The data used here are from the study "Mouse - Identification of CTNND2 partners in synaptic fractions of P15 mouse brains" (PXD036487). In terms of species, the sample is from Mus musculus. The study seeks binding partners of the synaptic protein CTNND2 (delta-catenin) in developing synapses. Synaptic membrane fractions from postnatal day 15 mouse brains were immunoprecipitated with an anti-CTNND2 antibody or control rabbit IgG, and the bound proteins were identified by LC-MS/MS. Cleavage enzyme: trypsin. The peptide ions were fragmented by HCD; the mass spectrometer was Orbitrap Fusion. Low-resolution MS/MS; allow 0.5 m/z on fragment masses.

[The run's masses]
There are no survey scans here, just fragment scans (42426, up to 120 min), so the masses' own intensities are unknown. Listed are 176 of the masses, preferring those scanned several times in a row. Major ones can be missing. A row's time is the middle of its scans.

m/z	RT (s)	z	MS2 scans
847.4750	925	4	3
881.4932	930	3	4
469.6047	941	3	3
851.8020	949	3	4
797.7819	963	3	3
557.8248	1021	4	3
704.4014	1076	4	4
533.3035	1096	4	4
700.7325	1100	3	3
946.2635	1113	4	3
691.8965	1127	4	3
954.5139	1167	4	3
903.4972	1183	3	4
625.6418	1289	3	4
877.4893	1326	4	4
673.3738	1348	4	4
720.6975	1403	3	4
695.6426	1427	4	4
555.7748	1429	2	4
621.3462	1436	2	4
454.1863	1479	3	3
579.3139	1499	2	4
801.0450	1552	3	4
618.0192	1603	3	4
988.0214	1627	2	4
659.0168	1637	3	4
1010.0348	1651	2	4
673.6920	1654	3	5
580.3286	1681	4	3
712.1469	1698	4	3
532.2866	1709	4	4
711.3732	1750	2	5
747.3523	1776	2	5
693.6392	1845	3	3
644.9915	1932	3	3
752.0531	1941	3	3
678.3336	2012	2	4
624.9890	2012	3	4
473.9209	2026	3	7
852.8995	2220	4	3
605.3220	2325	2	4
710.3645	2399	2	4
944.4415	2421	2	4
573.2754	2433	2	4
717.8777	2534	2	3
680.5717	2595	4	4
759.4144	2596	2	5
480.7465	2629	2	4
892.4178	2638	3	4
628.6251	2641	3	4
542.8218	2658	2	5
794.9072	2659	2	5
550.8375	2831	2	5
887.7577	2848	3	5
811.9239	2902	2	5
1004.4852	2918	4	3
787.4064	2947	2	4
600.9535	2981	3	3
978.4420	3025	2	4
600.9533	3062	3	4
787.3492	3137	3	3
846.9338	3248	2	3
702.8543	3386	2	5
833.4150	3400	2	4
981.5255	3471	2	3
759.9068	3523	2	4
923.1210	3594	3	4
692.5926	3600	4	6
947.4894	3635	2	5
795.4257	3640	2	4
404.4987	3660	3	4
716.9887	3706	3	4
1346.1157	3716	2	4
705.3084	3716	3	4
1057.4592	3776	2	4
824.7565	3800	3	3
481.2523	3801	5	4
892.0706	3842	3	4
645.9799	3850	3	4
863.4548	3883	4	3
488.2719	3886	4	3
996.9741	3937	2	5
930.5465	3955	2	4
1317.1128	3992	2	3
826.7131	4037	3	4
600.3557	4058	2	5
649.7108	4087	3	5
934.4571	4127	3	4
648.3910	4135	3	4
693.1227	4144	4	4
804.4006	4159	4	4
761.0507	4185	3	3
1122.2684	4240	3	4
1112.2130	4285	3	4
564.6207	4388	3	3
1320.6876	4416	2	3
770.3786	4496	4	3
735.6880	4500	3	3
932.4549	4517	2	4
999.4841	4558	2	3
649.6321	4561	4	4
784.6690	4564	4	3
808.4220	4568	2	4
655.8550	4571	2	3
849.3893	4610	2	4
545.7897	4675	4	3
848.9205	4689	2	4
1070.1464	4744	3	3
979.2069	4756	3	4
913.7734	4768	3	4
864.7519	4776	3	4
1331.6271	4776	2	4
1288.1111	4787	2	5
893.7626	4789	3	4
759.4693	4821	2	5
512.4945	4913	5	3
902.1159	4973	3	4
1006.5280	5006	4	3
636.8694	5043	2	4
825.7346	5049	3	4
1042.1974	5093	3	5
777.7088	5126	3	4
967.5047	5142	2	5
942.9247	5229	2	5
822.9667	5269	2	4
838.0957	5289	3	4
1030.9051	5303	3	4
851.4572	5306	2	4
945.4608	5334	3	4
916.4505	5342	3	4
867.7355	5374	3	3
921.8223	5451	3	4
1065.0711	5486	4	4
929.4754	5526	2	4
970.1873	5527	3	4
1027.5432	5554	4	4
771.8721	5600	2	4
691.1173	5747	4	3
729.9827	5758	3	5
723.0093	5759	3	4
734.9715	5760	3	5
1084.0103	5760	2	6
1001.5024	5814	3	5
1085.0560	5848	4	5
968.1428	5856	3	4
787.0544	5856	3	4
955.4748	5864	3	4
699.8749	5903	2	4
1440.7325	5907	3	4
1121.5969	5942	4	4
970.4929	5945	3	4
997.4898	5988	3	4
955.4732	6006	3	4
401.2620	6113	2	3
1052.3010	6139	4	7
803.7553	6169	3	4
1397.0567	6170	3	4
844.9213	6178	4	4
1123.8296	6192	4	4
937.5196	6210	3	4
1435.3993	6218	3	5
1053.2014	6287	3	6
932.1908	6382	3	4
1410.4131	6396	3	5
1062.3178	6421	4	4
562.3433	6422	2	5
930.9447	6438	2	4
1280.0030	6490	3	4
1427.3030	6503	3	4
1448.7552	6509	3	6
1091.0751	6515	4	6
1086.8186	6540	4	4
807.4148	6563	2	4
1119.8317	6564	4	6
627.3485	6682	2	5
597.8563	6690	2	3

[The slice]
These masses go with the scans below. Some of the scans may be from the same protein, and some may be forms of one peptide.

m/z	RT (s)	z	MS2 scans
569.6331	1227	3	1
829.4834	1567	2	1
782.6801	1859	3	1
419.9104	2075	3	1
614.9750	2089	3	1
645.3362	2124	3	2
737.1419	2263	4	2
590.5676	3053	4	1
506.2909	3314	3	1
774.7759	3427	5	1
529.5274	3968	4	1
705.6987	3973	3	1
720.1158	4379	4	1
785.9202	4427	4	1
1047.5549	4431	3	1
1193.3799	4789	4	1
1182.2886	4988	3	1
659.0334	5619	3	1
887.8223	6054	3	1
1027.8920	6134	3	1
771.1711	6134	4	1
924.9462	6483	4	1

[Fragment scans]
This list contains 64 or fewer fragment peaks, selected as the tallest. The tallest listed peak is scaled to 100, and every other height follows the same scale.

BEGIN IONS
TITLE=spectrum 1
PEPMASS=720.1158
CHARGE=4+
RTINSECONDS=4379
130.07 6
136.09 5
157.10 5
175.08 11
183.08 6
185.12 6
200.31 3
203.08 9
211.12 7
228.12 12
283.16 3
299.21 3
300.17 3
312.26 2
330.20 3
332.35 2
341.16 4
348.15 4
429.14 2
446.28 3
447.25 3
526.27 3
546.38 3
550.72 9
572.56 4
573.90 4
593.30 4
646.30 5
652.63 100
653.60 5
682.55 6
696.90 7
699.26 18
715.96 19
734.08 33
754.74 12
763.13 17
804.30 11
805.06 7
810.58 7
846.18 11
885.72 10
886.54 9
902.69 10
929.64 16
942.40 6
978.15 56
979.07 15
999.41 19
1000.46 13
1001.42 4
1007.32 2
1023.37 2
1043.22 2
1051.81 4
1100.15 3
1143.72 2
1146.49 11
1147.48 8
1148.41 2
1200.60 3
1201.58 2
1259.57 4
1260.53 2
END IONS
Assignments: 332.35 y3 | 593.30 y5 | 942.40 y8 | 999.41 y9 | 1146.49 y10 | 573.90 y10 2+ | 1259.57 y11 | 929.64 y16 2+ | 228.12 b2 | 299.21 b3 | 696.90 b13 2+ | 130.07 y1-NH3 | 429.14 y4-NH3 | 211.12 b2-NH3 | 715.96 p-H2O 4+ | 136.09 immonium Y | 1000.46 y9 isotope | 1147.48 y10 isotope | 1260.53 y11 isotope
First choice: LNASLSAHPEKDELILFGGEYFNGQK
Reliability: high, 99%

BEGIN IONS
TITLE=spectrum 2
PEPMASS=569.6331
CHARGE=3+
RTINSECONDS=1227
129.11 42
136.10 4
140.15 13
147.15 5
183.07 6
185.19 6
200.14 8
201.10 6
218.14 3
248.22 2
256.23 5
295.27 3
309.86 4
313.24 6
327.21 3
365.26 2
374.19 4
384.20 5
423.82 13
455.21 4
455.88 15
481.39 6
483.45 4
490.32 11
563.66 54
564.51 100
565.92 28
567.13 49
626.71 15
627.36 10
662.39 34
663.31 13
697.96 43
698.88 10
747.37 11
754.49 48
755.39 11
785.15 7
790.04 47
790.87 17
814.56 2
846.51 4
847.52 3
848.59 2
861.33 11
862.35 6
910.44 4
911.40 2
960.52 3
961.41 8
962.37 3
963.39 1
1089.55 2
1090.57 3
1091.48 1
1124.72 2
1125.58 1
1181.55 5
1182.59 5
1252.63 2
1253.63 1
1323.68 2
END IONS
Assignments: 490.32 y4 | 309.86 y5 2+ | 747.37 y6 | 846.51 y7 | 423.82 y7 2+ | 961.41 y8 | 1124.72 y9 | 1181.55 y10 | 1252.63 y11 | 626.71 y11 2+ | 1323.68 y12 | 662.39 y12 2+ | 697.96 y13 2+ | 754.49 y14 2+ | 790.04 y15 2+ | 200.14 b2 | 313.24 b3 | 384.20 b4 | 455.21 b5 | 861.33 b9 | 960.52 b10 | 1089.55 b11 | 183.07 b2-NH3 | 295.27 b3-H2O | 563.66 p-H2O 3+ | 136.10 immonium Y | 862.35 b9 isotope | 962.37 y8 isotope | 1125.58 y9 isotope | 1253.63 y11 isotope
First choice: KALAAAGYDVEKNNSR
Reliability: high, 99%

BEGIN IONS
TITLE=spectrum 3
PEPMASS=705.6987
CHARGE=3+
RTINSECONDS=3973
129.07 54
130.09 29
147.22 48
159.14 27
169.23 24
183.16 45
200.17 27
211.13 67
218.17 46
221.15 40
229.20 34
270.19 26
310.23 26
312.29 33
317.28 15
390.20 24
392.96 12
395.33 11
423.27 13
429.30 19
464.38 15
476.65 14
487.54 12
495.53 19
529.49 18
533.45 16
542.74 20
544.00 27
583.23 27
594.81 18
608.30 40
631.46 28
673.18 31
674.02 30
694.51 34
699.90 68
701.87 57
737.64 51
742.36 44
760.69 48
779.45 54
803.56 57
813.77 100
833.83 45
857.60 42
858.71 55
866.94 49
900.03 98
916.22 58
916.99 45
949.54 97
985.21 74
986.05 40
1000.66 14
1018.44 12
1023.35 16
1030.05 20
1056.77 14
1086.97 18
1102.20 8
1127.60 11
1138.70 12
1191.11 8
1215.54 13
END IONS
Assignments: 147.22 y1 | 218.17 y2 | 317.28 y3 | 631.46 y6 | 760.69 y7 | 594.81 y10 2+ | 673.18 y11 2+ | 737.64 y12 2+ | 464.38 b8 2+ | 900.03 b15 2+ | 949.54 b16 2+ | 985.21 b17 2+ | 200.17 y2-H2O | 129.07 a1 or y1-H2O | 699.90 p-H2O 3+ | 159.14 immonium W
First choice: RTPSEAERWLEEVSQVAK
Reliability: high, 99%

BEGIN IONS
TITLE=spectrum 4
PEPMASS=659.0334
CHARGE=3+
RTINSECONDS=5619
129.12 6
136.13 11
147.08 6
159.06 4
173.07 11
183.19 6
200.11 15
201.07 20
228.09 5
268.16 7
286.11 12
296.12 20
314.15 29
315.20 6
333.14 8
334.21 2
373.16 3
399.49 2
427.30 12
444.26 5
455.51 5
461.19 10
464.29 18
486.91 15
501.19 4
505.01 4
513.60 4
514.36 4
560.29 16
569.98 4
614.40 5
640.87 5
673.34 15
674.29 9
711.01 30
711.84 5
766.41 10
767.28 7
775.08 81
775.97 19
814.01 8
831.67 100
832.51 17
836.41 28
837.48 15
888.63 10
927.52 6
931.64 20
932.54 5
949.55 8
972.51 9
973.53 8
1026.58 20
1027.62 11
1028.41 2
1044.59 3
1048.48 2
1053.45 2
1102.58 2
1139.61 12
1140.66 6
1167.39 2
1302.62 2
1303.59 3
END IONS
Assignments: 147.08 y1 | 333.14 y3 | 461.19 y4 | 560.29 y5 | 673.34 y6 | 836.41 y7 | 949.55 y8 | 1048.48 y9 | 711.01 y12 2+ | 775.08 y13 2+ | 831.67 y14 2+ | 931.64 y16 2+ | 201.07 b2 | 314.15 b3 | 427.30 b4 | 927.52 b8 | 464.29 b8 2+ | 1026.58 b9 | 1139.61 b10 | 1302.62 b11 | 129.12 y1-H2O | 444.26 y4-NH3 | 296.12 b3-H2O | 173.07 a2 | 286.11 a3 | 614.40 a6 | 766.41 y13-NH3 2+ or y13-H2O 2+ | 136.13 immonium Y | 837.48 y7 isotope | 1027.62 b9 isotope | 1140.66 b10 isotope
First choice: [Acetyl]-ASLLQSERVLYLVQGEK
Reliability: high, 99%

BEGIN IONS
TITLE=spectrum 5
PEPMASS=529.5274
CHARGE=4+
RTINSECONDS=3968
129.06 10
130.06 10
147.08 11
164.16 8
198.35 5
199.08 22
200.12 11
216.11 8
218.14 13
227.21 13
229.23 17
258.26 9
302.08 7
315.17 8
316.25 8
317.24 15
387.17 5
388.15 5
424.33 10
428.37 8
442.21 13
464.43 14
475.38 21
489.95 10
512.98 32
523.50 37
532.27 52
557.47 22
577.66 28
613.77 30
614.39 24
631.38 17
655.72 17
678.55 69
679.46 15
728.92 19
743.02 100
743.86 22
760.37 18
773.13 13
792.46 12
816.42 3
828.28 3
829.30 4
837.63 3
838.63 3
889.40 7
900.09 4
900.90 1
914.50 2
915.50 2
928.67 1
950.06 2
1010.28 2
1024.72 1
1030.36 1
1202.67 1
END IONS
The same neutral mass as scan 3, in a different charge state and at about the same time. Shared peaks include scan 3's b8 2+, b15 2+, y1, y2, y3, y6 and y7.
Assignments: 147.08 y1 | 218.14 y2 | 317.24 y3 | 532.27 y5 | 631.38 y6 | 760.37 y7 | 889.40 y8 | 773.13 y13 2+ | 837.63 y14 2+ | 258.26 b2 | 442.21 b4 | 464.43 b8 2+ | 557.47 b9 2+ | 613.77 b10 2+ | 678.55 b11 2+ | 743.02 b12 2+ | 792.46 b13 2+ | 900.09 b15 2+ | 428.37 y4-NH3 | 828.28 y14-H2O 2+ | 129.06 a1 or y1-H2O | 130.06 y1-NH3 or b2 2+
First choice: RTPSEAERWLEEVSQVAK
Reliability: high, 99%

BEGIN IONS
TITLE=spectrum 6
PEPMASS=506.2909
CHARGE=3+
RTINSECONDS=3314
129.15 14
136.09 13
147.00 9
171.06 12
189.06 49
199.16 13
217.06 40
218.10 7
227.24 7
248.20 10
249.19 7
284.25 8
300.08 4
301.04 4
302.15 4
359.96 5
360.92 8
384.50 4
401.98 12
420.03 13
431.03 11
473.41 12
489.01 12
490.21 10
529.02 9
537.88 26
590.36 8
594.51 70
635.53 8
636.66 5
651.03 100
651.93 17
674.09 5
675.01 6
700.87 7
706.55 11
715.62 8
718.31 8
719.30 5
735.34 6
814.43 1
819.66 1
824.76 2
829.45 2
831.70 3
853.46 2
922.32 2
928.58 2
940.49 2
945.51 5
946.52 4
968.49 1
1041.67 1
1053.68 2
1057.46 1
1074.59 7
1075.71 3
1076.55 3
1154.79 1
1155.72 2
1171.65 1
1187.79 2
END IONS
Assignments: 147.00 y1 | 248.20 y2 | 360.92 y3 | 590.36 y5 | 718.31 y6 | 359.96 y6 2+ | 831.70 y7 | 945.51 y8 | 473.41 y8 2+ | 1074.59 y9 | 537.88 y9 2+ | 1187.79 y10 | 594.51 y10 2+ | 651.03 y11 2+ | 715.62 y12 2+ | 217.06 b2 | 635.53 b11 2+ | 129.15 y1-H2O | 928.58 y8-NH3 | 706.55 y12-H2O 2+ | 199.16 b2-H2O | 189.06 a2 | 946.52 y8 isotope | 1075.71 y9 isotope
First choice: SEILENIKQTLTK
Reliability: high, 99%

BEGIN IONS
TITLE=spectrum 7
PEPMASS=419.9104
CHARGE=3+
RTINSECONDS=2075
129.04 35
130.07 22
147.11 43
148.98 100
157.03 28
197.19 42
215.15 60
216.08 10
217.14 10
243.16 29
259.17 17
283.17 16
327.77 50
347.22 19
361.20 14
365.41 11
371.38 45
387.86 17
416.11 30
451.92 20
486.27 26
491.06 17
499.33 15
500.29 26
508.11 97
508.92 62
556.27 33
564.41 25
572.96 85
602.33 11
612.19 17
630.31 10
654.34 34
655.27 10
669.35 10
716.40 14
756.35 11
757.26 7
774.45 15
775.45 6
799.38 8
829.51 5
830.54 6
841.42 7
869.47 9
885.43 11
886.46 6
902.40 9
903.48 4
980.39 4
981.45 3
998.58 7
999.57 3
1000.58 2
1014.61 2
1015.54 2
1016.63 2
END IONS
Assignments: 147.11 y1 | 347.22 y3 | 774.45 y7 | 387.86 y7 2+ | 259.17 y7 3+ | 902.40 y8 | 451.92 y8 2+ | 1015.54 y9 | 508.11 y9 2+ | 572.96 y10 2+ | 243.16 b2 | 998.58 b9 | 556.27 b10 2+ | 129.04 y1-H2O | 885.43 y8-NH3 | 980.39 b9-H2O | 215.15 a2 | 775.45 y7 isotope | 886.46 y8-NH3 isotope | 903.48 y8 isotope | 999.57 b9 isotope | 1016.63 y9 isotope
First choice: LELQGRVDSLK
Reliability: high, 99%

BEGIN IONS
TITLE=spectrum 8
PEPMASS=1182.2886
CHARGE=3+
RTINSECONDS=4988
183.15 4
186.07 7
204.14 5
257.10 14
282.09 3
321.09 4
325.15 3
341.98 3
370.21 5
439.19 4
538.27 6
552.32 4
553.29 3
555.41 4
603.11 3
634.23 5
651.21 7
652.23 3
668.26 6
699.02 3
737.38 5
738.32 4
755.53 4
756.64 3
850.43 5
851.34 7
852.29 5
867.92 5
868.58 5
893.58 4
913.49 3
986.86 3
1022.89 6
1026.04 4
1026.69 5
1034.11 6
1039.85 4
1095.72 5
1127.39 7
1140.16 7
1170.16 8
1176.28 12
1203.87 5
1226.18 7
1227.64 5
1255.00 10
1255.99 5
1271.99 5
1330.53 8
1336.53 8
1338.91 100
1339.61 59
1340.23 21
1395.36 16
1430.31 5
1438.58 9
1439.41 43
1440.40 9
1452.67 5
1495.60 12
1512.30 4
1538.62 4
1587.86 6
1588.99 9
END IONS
Assignments: 1226.18 y22 2+ | 1255.00 y23 2+ | 1338.91 y25 2+ | 1395.36 y26 2+ | 1438.58 y27 2+ | 1495.60 y28 2+ | 1587.86 y30 2+ | 186.07 b2 | 257.10 b3 | 370.21 b4 | 555.41 b6 | 668.26 b7 | 755.53 b8 | 538.27 b6-NH3 | 737.38 b8-H2O | 850.43 b9-H2O | 1176.28 p-H2O 3+
First choice: ANAIGQISLPAGSQAEINQGLWNSGPREPEIVVK with an M+1 precursor
Reliability: medium, 75%
Lower-ranked matches: ANAIGQISLPAGSQAEINQGLWN[Deamidated]SGPREPEIVVK [very low, 5%]

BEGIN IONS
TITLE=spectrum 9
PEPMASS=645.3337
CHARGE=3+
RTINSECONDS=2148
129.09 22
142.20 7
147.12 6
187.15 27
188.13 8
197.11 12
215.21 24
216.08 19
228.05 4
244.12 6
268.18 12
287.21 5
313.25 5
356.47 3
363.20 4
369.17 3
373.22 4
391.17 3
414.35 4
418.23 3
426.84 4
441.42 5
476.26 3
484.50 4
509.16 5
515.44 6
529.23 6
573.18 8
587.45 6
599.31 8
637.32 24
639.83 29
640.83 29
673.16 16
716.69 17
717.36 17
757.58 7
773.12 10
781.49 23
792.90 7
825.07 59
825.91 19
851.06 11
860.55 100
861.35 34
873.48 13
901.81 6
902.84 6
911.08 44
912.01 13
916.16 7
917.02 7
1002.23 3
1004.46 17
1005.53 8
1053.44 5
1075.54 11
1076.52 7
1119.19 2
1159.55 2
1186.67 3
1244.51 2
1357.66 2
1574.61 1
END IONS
Assignments: 147.12 y1 | 363.20 y3 | 476.26 y4 | 509.16 y9 2+ | 673.16 y12 2+ | 717.36 y13 2+ | 781.49 y14 2+ | 825.07 y15 2+ | 860.55 y16 2+ | 911.08 y17 2+ | 215.21 b2 | 373.22 b4 | 637.32 b12 2+ | 129.09 y1-H2O | 587.45 y5-H2O | 197.11 b2-H2O | 268.18 b3-H2O | 187.15 a2
First choice: LTASESSLQRAQGELSEK
Reliability: high, 99%

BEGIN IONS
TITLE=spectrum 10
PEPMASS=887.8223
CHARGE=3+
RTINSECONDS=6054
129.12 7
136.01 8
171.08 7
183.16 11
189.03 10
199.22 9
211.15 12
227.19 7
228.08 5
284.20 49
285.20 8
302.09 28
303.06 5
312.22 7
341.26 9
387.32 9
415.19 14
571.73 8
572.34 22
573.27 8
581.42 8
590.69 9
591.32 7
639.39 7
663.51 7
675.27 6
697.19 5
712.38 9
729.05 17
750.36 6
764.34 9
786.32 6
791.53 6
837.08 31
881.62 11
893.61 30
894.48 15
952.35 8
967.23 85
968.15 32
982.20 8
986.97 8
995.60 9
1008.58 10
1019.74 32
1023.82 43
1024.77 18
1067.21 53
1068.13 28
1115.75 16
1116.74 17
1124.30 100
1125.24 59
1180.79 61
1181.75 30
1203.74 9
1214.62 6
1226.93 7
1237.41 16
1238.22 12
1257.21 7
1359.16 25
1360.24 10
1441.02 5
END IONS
Assignments: 572.34 y6 | 729.05 y13 2+ | 786.32 y14 2+ | 837.08 y15 2+ | 893.61 y16 2+ | 967.23 y17 2+ | 1023.82 y18 2+ | 1067.21 y19 2+ | 1124.30 y20 2+ | 1237.41 y22 2+ | 189.03 b2 | 302.09 b3 | 415.19 b4 | 129.12 y1-H2O | 663.51 y12-H2O 2+ | 171.08 b2-H2O | 284.20 b3-H2O | 712.38 b7-NH3 | 1180.79 y21 2+ or y11 | 136.01 immonium Y | 573.27 y6 isotope
First choice: STLINSLFLTDLYPERIIPGAAEK
Reliability: fairly high, 90%

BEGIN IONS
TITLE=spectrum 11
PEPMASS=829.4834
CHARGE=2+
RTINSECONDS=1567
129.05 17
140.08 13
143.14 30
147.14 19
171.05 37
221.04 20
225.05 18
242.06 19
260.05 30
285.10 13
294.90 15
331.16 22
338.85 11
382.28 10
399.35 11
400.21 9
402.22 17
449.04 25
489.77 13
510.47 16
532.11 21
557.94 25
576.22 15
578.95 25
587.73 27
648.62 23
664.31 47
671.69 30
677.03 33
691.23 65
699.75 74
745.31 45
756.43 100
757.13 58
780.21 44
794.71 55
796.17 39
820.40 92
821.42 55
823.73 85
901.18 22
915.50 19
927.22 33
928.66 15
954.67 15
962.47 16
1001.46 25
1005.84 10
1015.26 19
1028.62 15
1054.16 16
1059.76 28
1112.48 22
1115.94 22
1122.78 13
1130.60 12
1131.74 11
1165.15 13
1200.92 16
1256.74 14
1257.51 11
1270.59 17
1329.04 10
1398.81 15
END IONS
Assignments: 147.14 y1 | 260.05 y2 | 331.16 y3 | 402.22 y4 | 1001.46 y10 | 1130.60 y11 | 171.05 b2 | 242.06 b3 | 1256.74 b13 | 1398.81 b15 | 756.43 b16 2+ | 129.05 y1-H2O | 1112.48 y11-H2O | 294.90 b4-H2O | 382.28 b5-H2O | 143.14 a2 | 285.10 a4 | 664.31 b14 2+ or y13-H2O 2+ | 699.75 b15 2+ or y14-H2O 2+ | 820.40 p-H2O 2+
First choice: AVAASKERSGVSLAALK
Reliability: high, 99%

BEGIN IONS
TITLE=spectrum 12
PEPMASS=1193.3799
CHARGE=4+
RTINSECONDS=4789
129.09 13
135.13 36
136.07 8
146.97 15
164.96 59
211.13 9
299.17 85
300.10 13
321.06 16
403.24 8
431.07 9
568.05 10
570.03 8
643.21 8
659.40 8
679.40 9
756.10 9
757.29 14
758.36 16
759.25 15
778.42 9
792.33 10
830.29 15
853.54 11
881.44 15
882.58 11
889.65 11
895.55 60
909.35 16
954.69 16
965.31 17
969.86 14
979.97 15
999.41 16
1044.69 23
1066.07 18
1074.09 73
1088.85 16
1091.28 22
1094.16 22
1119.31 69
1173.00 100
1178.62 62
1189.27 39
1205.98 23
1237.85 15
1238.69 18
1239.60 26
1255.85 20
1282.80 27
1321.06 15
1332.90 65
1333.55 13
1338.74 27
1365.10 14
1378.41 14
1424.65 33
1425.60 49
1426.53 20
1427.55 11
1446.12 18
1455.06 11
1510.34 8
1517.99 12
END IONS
Assignments: no assignments
First choice: no confident match

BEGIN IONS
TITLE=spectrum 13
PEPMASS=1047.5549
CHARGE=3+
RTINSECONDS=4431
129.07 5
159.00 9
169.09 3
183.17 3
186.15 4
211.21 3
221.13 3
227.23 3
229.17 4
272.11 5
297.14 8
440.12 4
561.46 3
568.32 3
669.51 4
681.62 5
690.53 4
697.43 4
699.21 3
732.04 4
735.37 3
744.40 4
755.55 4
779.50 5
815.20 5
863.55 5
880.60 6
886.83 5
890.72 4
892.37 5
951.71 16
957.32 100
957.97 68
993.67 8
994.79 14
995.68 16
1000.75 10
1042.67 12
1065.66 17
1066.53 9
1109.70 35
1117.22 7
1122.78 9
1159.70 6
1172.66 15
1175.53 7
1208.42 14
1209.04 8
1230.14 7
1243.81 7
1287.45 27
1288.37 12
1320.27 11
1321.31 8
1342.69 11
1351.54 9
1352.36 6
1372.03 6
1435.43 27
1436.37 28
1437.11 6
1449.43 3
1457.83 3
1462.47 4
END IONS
Assignments: 863.55 y7 | 681.62 y12 2+ | 732.04 y13 2+ | 1172.66 y21 2+ | 1208.42 y22 2+ | 1243.81 y23 2+ | 1287.45 y24 2+ | 1351.54 y25 2+ | 1435.43 y27 2+ | 957.32 y27 3+ | 159.00 b2 | 272.11 b3 | 440.12 b5 | 568.32 b6 | 890.72 b18 2+ | 129.07 y1-H2O | 779.50 b9-H2O | 880.60 b10-H2O | 993.67 b11-H2O | 1342.69 y25-H2O 2+ or y25-NH3 2+
First choice: SALPAQSAATLPARTLETPAAQMEGFLNRK
Reliability: fairly high, 90%

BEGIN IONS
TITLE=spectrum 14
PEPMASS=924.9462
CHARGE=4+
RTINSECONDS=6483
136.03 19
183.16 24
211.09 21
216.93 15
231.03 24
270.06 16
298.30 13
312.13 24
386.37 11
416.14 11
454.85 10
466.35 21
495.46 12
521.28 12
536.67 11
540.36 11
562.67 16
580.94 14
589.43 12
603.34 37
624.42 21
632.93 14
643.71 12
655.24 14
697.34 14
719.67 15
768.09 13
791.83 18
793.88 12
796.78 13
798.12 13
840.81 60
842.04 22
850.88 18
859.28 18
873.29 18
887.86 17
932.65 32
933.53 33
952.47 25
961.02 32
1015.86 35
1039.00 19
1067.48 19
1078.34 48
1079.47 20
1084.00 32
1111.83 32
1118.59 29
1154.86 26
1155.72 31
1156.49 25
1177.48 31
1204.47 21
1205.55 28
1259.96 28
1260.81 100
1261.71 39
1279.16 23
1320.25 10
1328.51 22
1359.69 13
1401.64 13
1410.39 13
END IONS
Assignments: no assignments
First choice: no reliable match

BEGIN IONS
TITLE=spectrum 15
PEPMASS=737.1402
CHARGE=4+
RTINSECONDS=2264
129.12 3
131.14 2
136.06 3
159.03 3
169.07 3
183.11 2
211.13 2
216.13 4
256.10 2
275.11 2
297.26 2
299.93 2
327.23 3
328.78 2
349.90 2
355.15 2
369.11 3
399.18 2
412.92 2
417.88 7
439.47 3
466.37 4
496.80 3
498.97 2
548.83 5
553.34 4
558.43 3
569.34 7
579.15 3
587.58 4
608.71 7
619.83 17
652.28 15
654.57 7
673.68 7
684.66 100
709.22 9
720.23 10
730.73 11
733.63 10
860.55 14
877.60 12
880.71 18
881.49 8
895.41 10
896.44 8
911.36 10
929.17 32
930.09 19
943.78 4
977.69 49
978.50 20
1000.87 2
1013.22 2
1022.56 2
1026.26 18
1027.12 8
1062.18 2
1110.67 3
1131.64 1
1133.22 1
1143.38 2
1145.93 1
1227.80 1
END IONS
Assignments: 733.63 y6 | 880.71 y15 2+ | 929.17 y16 2+ | 619.83 y16 3+ | 977.69 y17 2+ | 652.28 y17 3+ | 1026.26 y18 2+ | 684.66 y18 3+ | 159.03 b2 | 256.10 b3 | 327.23 b4 | 569.34 b7 | 895.41 b11 | 860.55 b19 2+ | 709.22 b9-H2O | 877.60 b11-H2O | 131.14 a2
First choice: SAPAQGGSAPAPPPPPTHTVQHEGFLLRK
Reliability: fairly high, 90%

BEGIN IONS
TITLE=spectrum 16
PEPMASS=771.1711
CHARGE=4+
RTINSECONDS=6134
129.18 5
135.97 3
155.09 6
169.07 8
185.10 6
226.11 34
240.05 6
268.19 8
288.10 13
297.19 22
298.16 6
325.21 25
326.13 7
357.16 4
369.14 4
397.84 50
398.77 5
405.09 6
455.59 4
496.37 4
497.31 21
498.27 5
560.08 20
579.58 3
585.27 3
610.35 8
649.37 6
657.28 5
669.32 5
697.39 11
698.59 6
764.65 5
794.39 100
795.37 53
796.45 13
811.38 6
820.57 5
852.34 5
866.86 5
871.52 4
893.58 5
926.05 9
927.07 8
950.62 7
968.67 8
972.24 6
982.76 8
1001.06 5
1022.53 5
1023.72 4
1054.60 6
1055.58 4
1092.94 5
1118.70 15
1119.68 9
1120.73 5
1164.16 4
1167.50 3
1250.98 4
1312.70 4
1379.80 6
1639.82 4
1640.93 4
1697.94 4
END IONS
Assignments: 497.31 y4 | 610.35 y5 | 697.39 y6 | 794.39 y7 | 397.84 y7 2+ | 893.58 y8 | 1118.70 y11 | 560.08 y11 2+ | 357.16 b4 | 585.27 b6 | 1054.60 b10 | 1639.82 b15 | 820.57 b15 2+ | 926.05 b18 2+ | 982.76 b19 2+ | 155.09 b2-H2O | 268.19 b3-H2O | 498.27 y4 isotope | 795.37 y7 isotope | 1055.58 b10 isotope | 1119.68 y11 isotope | 1640.93 b15 isotope
First choice: ATLADIVEQLQEKEAGPGIPAGVPSLPQPR
Reliability: fairly high, 90%

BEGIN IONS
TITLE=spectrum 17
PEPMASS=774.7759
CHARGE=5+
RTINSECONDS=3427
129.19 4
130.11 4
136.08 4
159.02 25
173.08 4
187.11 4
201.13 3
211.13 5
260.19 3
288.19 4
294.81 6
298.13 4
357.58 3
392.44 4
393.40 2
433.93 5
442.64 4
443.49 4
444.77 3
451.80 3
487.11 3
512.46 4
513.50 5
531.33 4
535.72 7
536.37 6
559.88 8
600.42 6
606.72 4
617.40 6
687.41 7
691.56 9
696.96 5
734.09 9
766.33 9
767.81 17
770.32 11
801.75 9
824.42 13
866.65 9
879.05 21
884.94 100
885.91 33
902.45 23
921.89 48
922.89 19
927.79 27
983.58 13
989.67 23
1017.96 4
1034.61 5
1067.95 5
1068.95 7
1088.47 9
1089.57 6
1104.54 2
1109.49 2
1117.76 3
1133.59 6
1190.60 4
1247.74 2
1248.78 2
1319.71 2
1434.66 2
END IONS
Assignments: 294.81 y5 2+ | 559.88 y10 2+ | 617.40 y11 2+ | 767.81 y14 2+ | 824.42 y15 2+ | 1067.95 y19 2+ | 1133.59 y20 2+ | 1247.74 y22 2+ | 884.94 y24 3+ | 927.79 y25 3+ | 989.67 y26 3+ | 487.11 b4 | 600.42 b5 | 902.45 b8 | 451.80 b8 2+ | 1088.47 b9 | 879.05 y24-H2O 3+ or b23 3+ | 921.89 y25-H2O 3+ or y25-NH3 3+ | 159.02 immonium W | 1089.57 b9 isotope
First choice: TRQTLNSTWQGTDLMHNHVLADDDQSSLDSLGRR with an M+2 precursor
Reliability: high, 98%

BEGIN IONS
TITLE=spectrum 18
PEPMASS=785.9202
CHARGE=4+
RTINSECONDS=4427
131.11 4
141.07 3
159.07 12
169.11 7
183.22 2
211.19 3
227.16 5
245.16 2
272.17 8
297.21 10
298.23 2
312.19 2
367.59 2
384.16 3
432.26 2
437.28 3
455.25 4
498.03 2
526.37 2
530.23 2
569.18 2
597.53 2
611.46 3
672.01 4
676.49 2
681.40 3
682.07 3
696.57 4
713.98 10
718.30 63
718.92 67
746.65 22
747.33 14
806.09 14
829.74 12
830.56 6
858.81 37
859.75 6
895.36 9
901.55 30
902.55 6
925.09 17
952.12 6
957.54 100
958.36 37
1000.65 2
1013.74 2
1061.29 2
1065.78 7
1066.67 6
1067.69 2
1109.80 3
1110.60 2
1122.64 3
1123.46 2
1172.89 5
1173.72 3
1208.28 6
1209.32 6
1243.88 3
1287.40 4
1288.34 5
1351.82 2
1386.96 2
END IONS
Same neutral mass as scan 13, in a different charge state and at about the same time. Shared peaks include that scan's b2, b3, y12 2+, y21 2+, y22 2+, y23 2+, y24 2+ and y27 3+.
Assignments: 1122.64 y9 | 681.40 y12 2+ | 1172.89 y21 2+ | 1208.28 y22 2+ | 806.09 y22 3+ | 1243.88 y23 2+ | 829.74 y23 3+ | 1287.40 y24 2+ | 858.81 y24 3+ | 901.55 y25 3+ | 925.09 y26 3+ | 957.54 y27 3+ | 159.07 b2 | 272.17 b3 | 718.92 b15 2+ | 141.07 b2-H2O | 131.11 a2 | 895.36 y25-H2O 3+ or y16-NH3 2+ | 1123.46 y9 isotope
First choice: SALPAQSAATLPARTLETPAAQMEGFLNRK
Reliability: high, 99%

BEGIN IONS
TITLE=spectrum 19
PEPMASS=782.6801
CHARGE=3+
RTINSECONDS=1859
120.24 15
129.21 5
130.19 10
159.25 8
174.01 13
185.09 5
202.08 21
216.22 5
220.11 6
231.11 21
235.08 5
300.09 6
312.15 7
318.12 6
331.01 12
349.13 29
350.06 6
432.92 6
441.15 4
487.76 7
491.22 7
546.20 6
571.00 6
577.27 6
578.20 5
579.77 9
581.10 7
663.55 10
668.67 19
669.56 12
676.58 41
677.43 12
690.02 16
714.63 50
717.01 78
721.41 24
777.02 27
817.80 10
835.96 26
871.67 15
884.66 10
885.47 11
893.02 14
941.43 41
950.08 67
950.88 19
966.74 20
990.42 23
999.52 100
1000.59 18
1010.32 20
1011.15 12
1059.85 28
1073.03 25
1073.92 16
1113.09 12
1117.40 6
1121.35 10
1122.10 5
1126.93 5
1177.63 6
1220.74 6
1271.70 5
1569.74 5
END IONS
Assignments: 491.22 y4 | 571.00 y10 2+ | 721.41 y13 2+ | 1569.74 y14 | 835.96 y15 2+ | 893.02 y16 2+ | 950.08 y17 2+ | 999.52 y18 2+ | 1073.03 y19 2+ | 202.08 b2 | 349.13 b3 | 676.58 b6 | 668.67 b12 2+ | 129.21 y1-H2O | 130.19 y1-NH3 | 216.22 y2-H2O | 318.12 y3-NH3 | 990.42 y18-H2O 2+ | 185.09 b2-NH3 | 331.01 b3-H2O | 174.01 a2 | 120.24 immonium F | 350.06 b3 isotope | 677.43 b6 isotope
First choice: NSFVNNTQGDEENGFSDRTSK
Reliability: high, 99%

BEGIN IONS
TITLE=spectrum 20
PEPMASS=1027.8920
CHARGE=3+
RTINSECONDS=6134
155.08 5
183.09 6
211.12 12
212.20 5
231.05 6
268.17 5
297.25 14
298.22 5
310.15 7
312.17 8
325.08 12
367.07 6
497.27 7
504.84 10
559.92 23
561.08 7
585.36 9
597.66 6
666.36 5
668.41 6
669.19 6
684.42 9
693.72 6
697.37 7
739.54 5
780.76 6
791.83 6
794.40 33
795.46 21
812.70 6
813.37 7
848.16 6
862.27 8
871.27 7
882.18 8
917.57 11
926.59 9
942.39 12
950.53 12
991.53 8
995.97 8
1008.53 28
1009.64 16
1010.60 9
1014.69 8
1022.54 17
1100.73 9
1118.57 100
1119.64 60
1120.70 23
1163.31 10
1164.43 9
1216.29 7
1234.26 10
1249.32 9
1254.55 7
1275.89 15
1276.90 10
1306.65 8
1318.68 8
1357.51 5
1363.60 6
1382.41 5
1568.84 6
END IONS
Same neutral mass as scan 16, at another charge and at about the same time. Recurring here: that scan's b6, y4, y6, y7, y11 and y11 2+.
Assignments: 497.27 y4 | 697.37 y6 | 794.40 y7 | 950.53 y9 | 1118.57 y11 | 559.92 y11 2+ | 1014.69 y20 2+ | 1249.32 y24 2+ | 585.36 b6 | 684.42 b7 | 813.37 b8 | 1568.84 b14 | 155.08 b2-H2O | 268.17 b3-H2O | 666.36 b7-H2O | 1119.64 y11 isotope
First choice: ATLADIVEQLQEKEAGPGIPAGVPSLPQPR
Reliability: fairly high, 90%

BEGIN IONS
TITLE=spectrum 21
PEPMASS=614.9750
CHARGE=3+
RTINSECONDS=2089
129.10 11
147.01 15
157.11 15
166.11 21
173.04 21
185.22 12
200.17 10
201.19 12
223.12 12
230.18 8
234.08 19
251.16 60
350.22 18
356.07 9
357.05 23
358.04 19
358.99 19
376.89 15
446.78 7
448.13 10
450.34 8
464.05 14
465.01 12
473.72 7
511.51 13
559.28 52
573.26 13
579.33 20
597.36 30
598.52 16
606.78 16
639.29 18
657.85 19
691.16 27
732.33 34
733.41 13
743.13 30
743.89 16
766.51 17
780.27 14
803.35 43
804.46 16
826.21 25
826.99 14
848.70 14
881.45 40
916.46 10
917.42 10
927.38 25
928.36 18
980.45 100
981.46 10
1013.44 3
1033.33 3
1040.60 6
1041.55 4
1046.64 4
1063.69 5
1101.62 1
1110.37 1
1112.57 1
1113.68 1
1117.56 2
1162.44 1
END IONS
Assignments: 147.01 y1 | 732.33 y6 | 803.35 y7 | 916.46 y8 | 1063.69 y9 | 1162.44 y10 | 200.17 b2 | 780.27 b7 | 927.38 b8 | 464.05 b8 2+ | 1040.60 b9 | 606.78 b11 2+ | 129.10 y1-H2O | 1046.64 y9-NH3 | 733.41 y6 isotope | 804.46 y7 isotope | 928.36 b8 isotope | 1041.55 b9 isotope
First choice: AQEQHSVFLATDRVNQ
Reliability: high, 99%

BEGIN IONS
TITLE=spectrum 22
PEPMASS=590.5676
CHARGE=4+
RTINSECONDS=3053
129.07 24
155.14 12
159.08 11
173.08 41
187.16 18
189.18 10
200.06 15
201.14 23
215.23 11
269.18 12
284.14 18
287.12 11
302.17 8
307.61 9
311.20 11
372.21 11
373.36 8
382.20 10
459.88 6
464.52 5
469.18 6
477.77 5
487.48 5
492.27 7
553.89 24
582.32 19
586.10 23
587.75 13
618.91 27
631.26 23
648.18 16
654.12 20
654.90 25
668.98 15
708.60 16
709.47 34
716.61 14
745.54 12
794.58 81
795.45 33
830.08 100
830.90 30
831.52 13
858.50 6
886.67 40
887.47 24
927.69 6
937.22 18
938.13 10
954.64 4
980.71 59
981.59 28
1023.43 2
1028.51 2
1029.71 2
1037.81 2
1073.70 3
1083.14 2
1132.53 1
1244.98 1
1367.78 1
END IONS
Assignments: 631.26 y5 | 709.47 y12 2+ | 794.58 y14 2+ | 830.08 y15 2+ | 553.89 y15 3+ | 886.67 y16 2+ | 937.22 y17 2+ | 980.71 y18 2+ | 654.12 y18 3+ | 129.07 b2 | 200.06 b3 | 287.12 b4 | 858.50 y7-NH3 | 269.18 b4-H2O | 382.20 b5-H2O | 469.18 b6-H2O | 372.21 a5 | 586.10 p-H2O 4+
First choice: AGASISTLAGLSLREGEDQKEVK
Reliability: high, 99%

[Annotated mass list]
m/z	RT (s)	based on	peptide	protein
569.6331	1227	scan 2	KALAAAGYDVEKNNSR	H1-4 (or a close relative)
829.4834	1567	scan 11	AVAASKERSGVSLAALK	H1-4 (or a close relative)
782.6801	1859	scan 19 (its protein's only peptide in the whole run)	NSFVNNTQGDEENGFSDRTSK	Arhgap5 (rests on one peptide)
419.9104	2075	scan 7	LELQGRVDSLK	Eea1
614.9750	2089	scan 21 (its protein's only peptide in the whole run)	AQEQHSVFLATDRVNQ	Rspo2 (rests on one peptide)
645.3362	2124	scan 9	LTASESSLQRAQGELSEK	Eea1
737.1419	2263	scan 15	SAPAQGGSAPAPPPPPTHTVQHEGFLLRK	Sptbn4
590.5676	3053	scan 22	AGASISTLAGLSLREGEDQKEVK	Dctn4
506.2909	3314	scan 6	SEILENIKQTLTK	Eea1
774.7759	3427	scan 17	TRQTLNSTWQGTDLMHNHVLADDDQSSLDSLGRR with an M+2 precursor	Arhgef7
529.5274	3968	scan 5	RTPSEAERWLEEVSQVAK	Numbl
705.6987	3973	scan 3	RTPSEAERWLEEVSQVAK	Numbl
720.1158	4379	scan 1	LNASLSAHPEKDELILFGGEYFNGQK	Klhdc4
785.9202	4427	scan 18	SALPAQSAATLPARTLETPAAQMEGFLNRK	Sptbn1
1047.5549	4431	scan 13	SALPAQSAATLPARTLETPAAQMEGFLNRK	Sptbn1
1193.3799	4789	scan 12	unlabelled	-
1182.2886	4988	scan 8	ANAIGQISLPAGSQAEINQGLWNSGPREPEIVVK with an M+1 precursor (uncertain)	Gprin3, if the peptide is right
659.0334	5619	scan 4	[Acetyl]-ASLLQSERVLYLVQGEK	Dctn4
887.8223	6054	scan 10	STLINSLFLTDLYPERIIPGAAEK	Septin2
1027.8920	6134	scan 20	ATLADIVEQLQEKEAGPGIPAGVPSLPQPR	Sptbn4
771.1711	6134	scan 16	ATLADIVEQLQEKEAGPGIPAGVPSLPQPR	Sptbn4
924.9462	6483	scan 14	unlabelled	-

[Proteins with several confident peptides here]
- Scans 2 and 11: 2 peptides of Histone H1.4 (H1-4, P43274). These scans cover residues 47-79 of its 219 residues. Each could also come from a close relative.
- Scans 4 and 22: 2 peptides of Dynactin subunit 4 (Dctn4, Q8CBY8). These scans cover residues 2-18 and 200-222 of its 467 residues.
- Scans 6, 7 and 9: 3 peptides of Early endosome antigen 1 (Eea1, Q8BL66). These scans cover residues 353-370, 792-804 and 1173-1183 of its 1411 residues.
- Scans 15, 16 and 20: 2 peptides of Spectrin beta chain (Sptbn4, E9PX29). These scans cover residues 2317-2346 and 2397-2425 of its 2561 residues.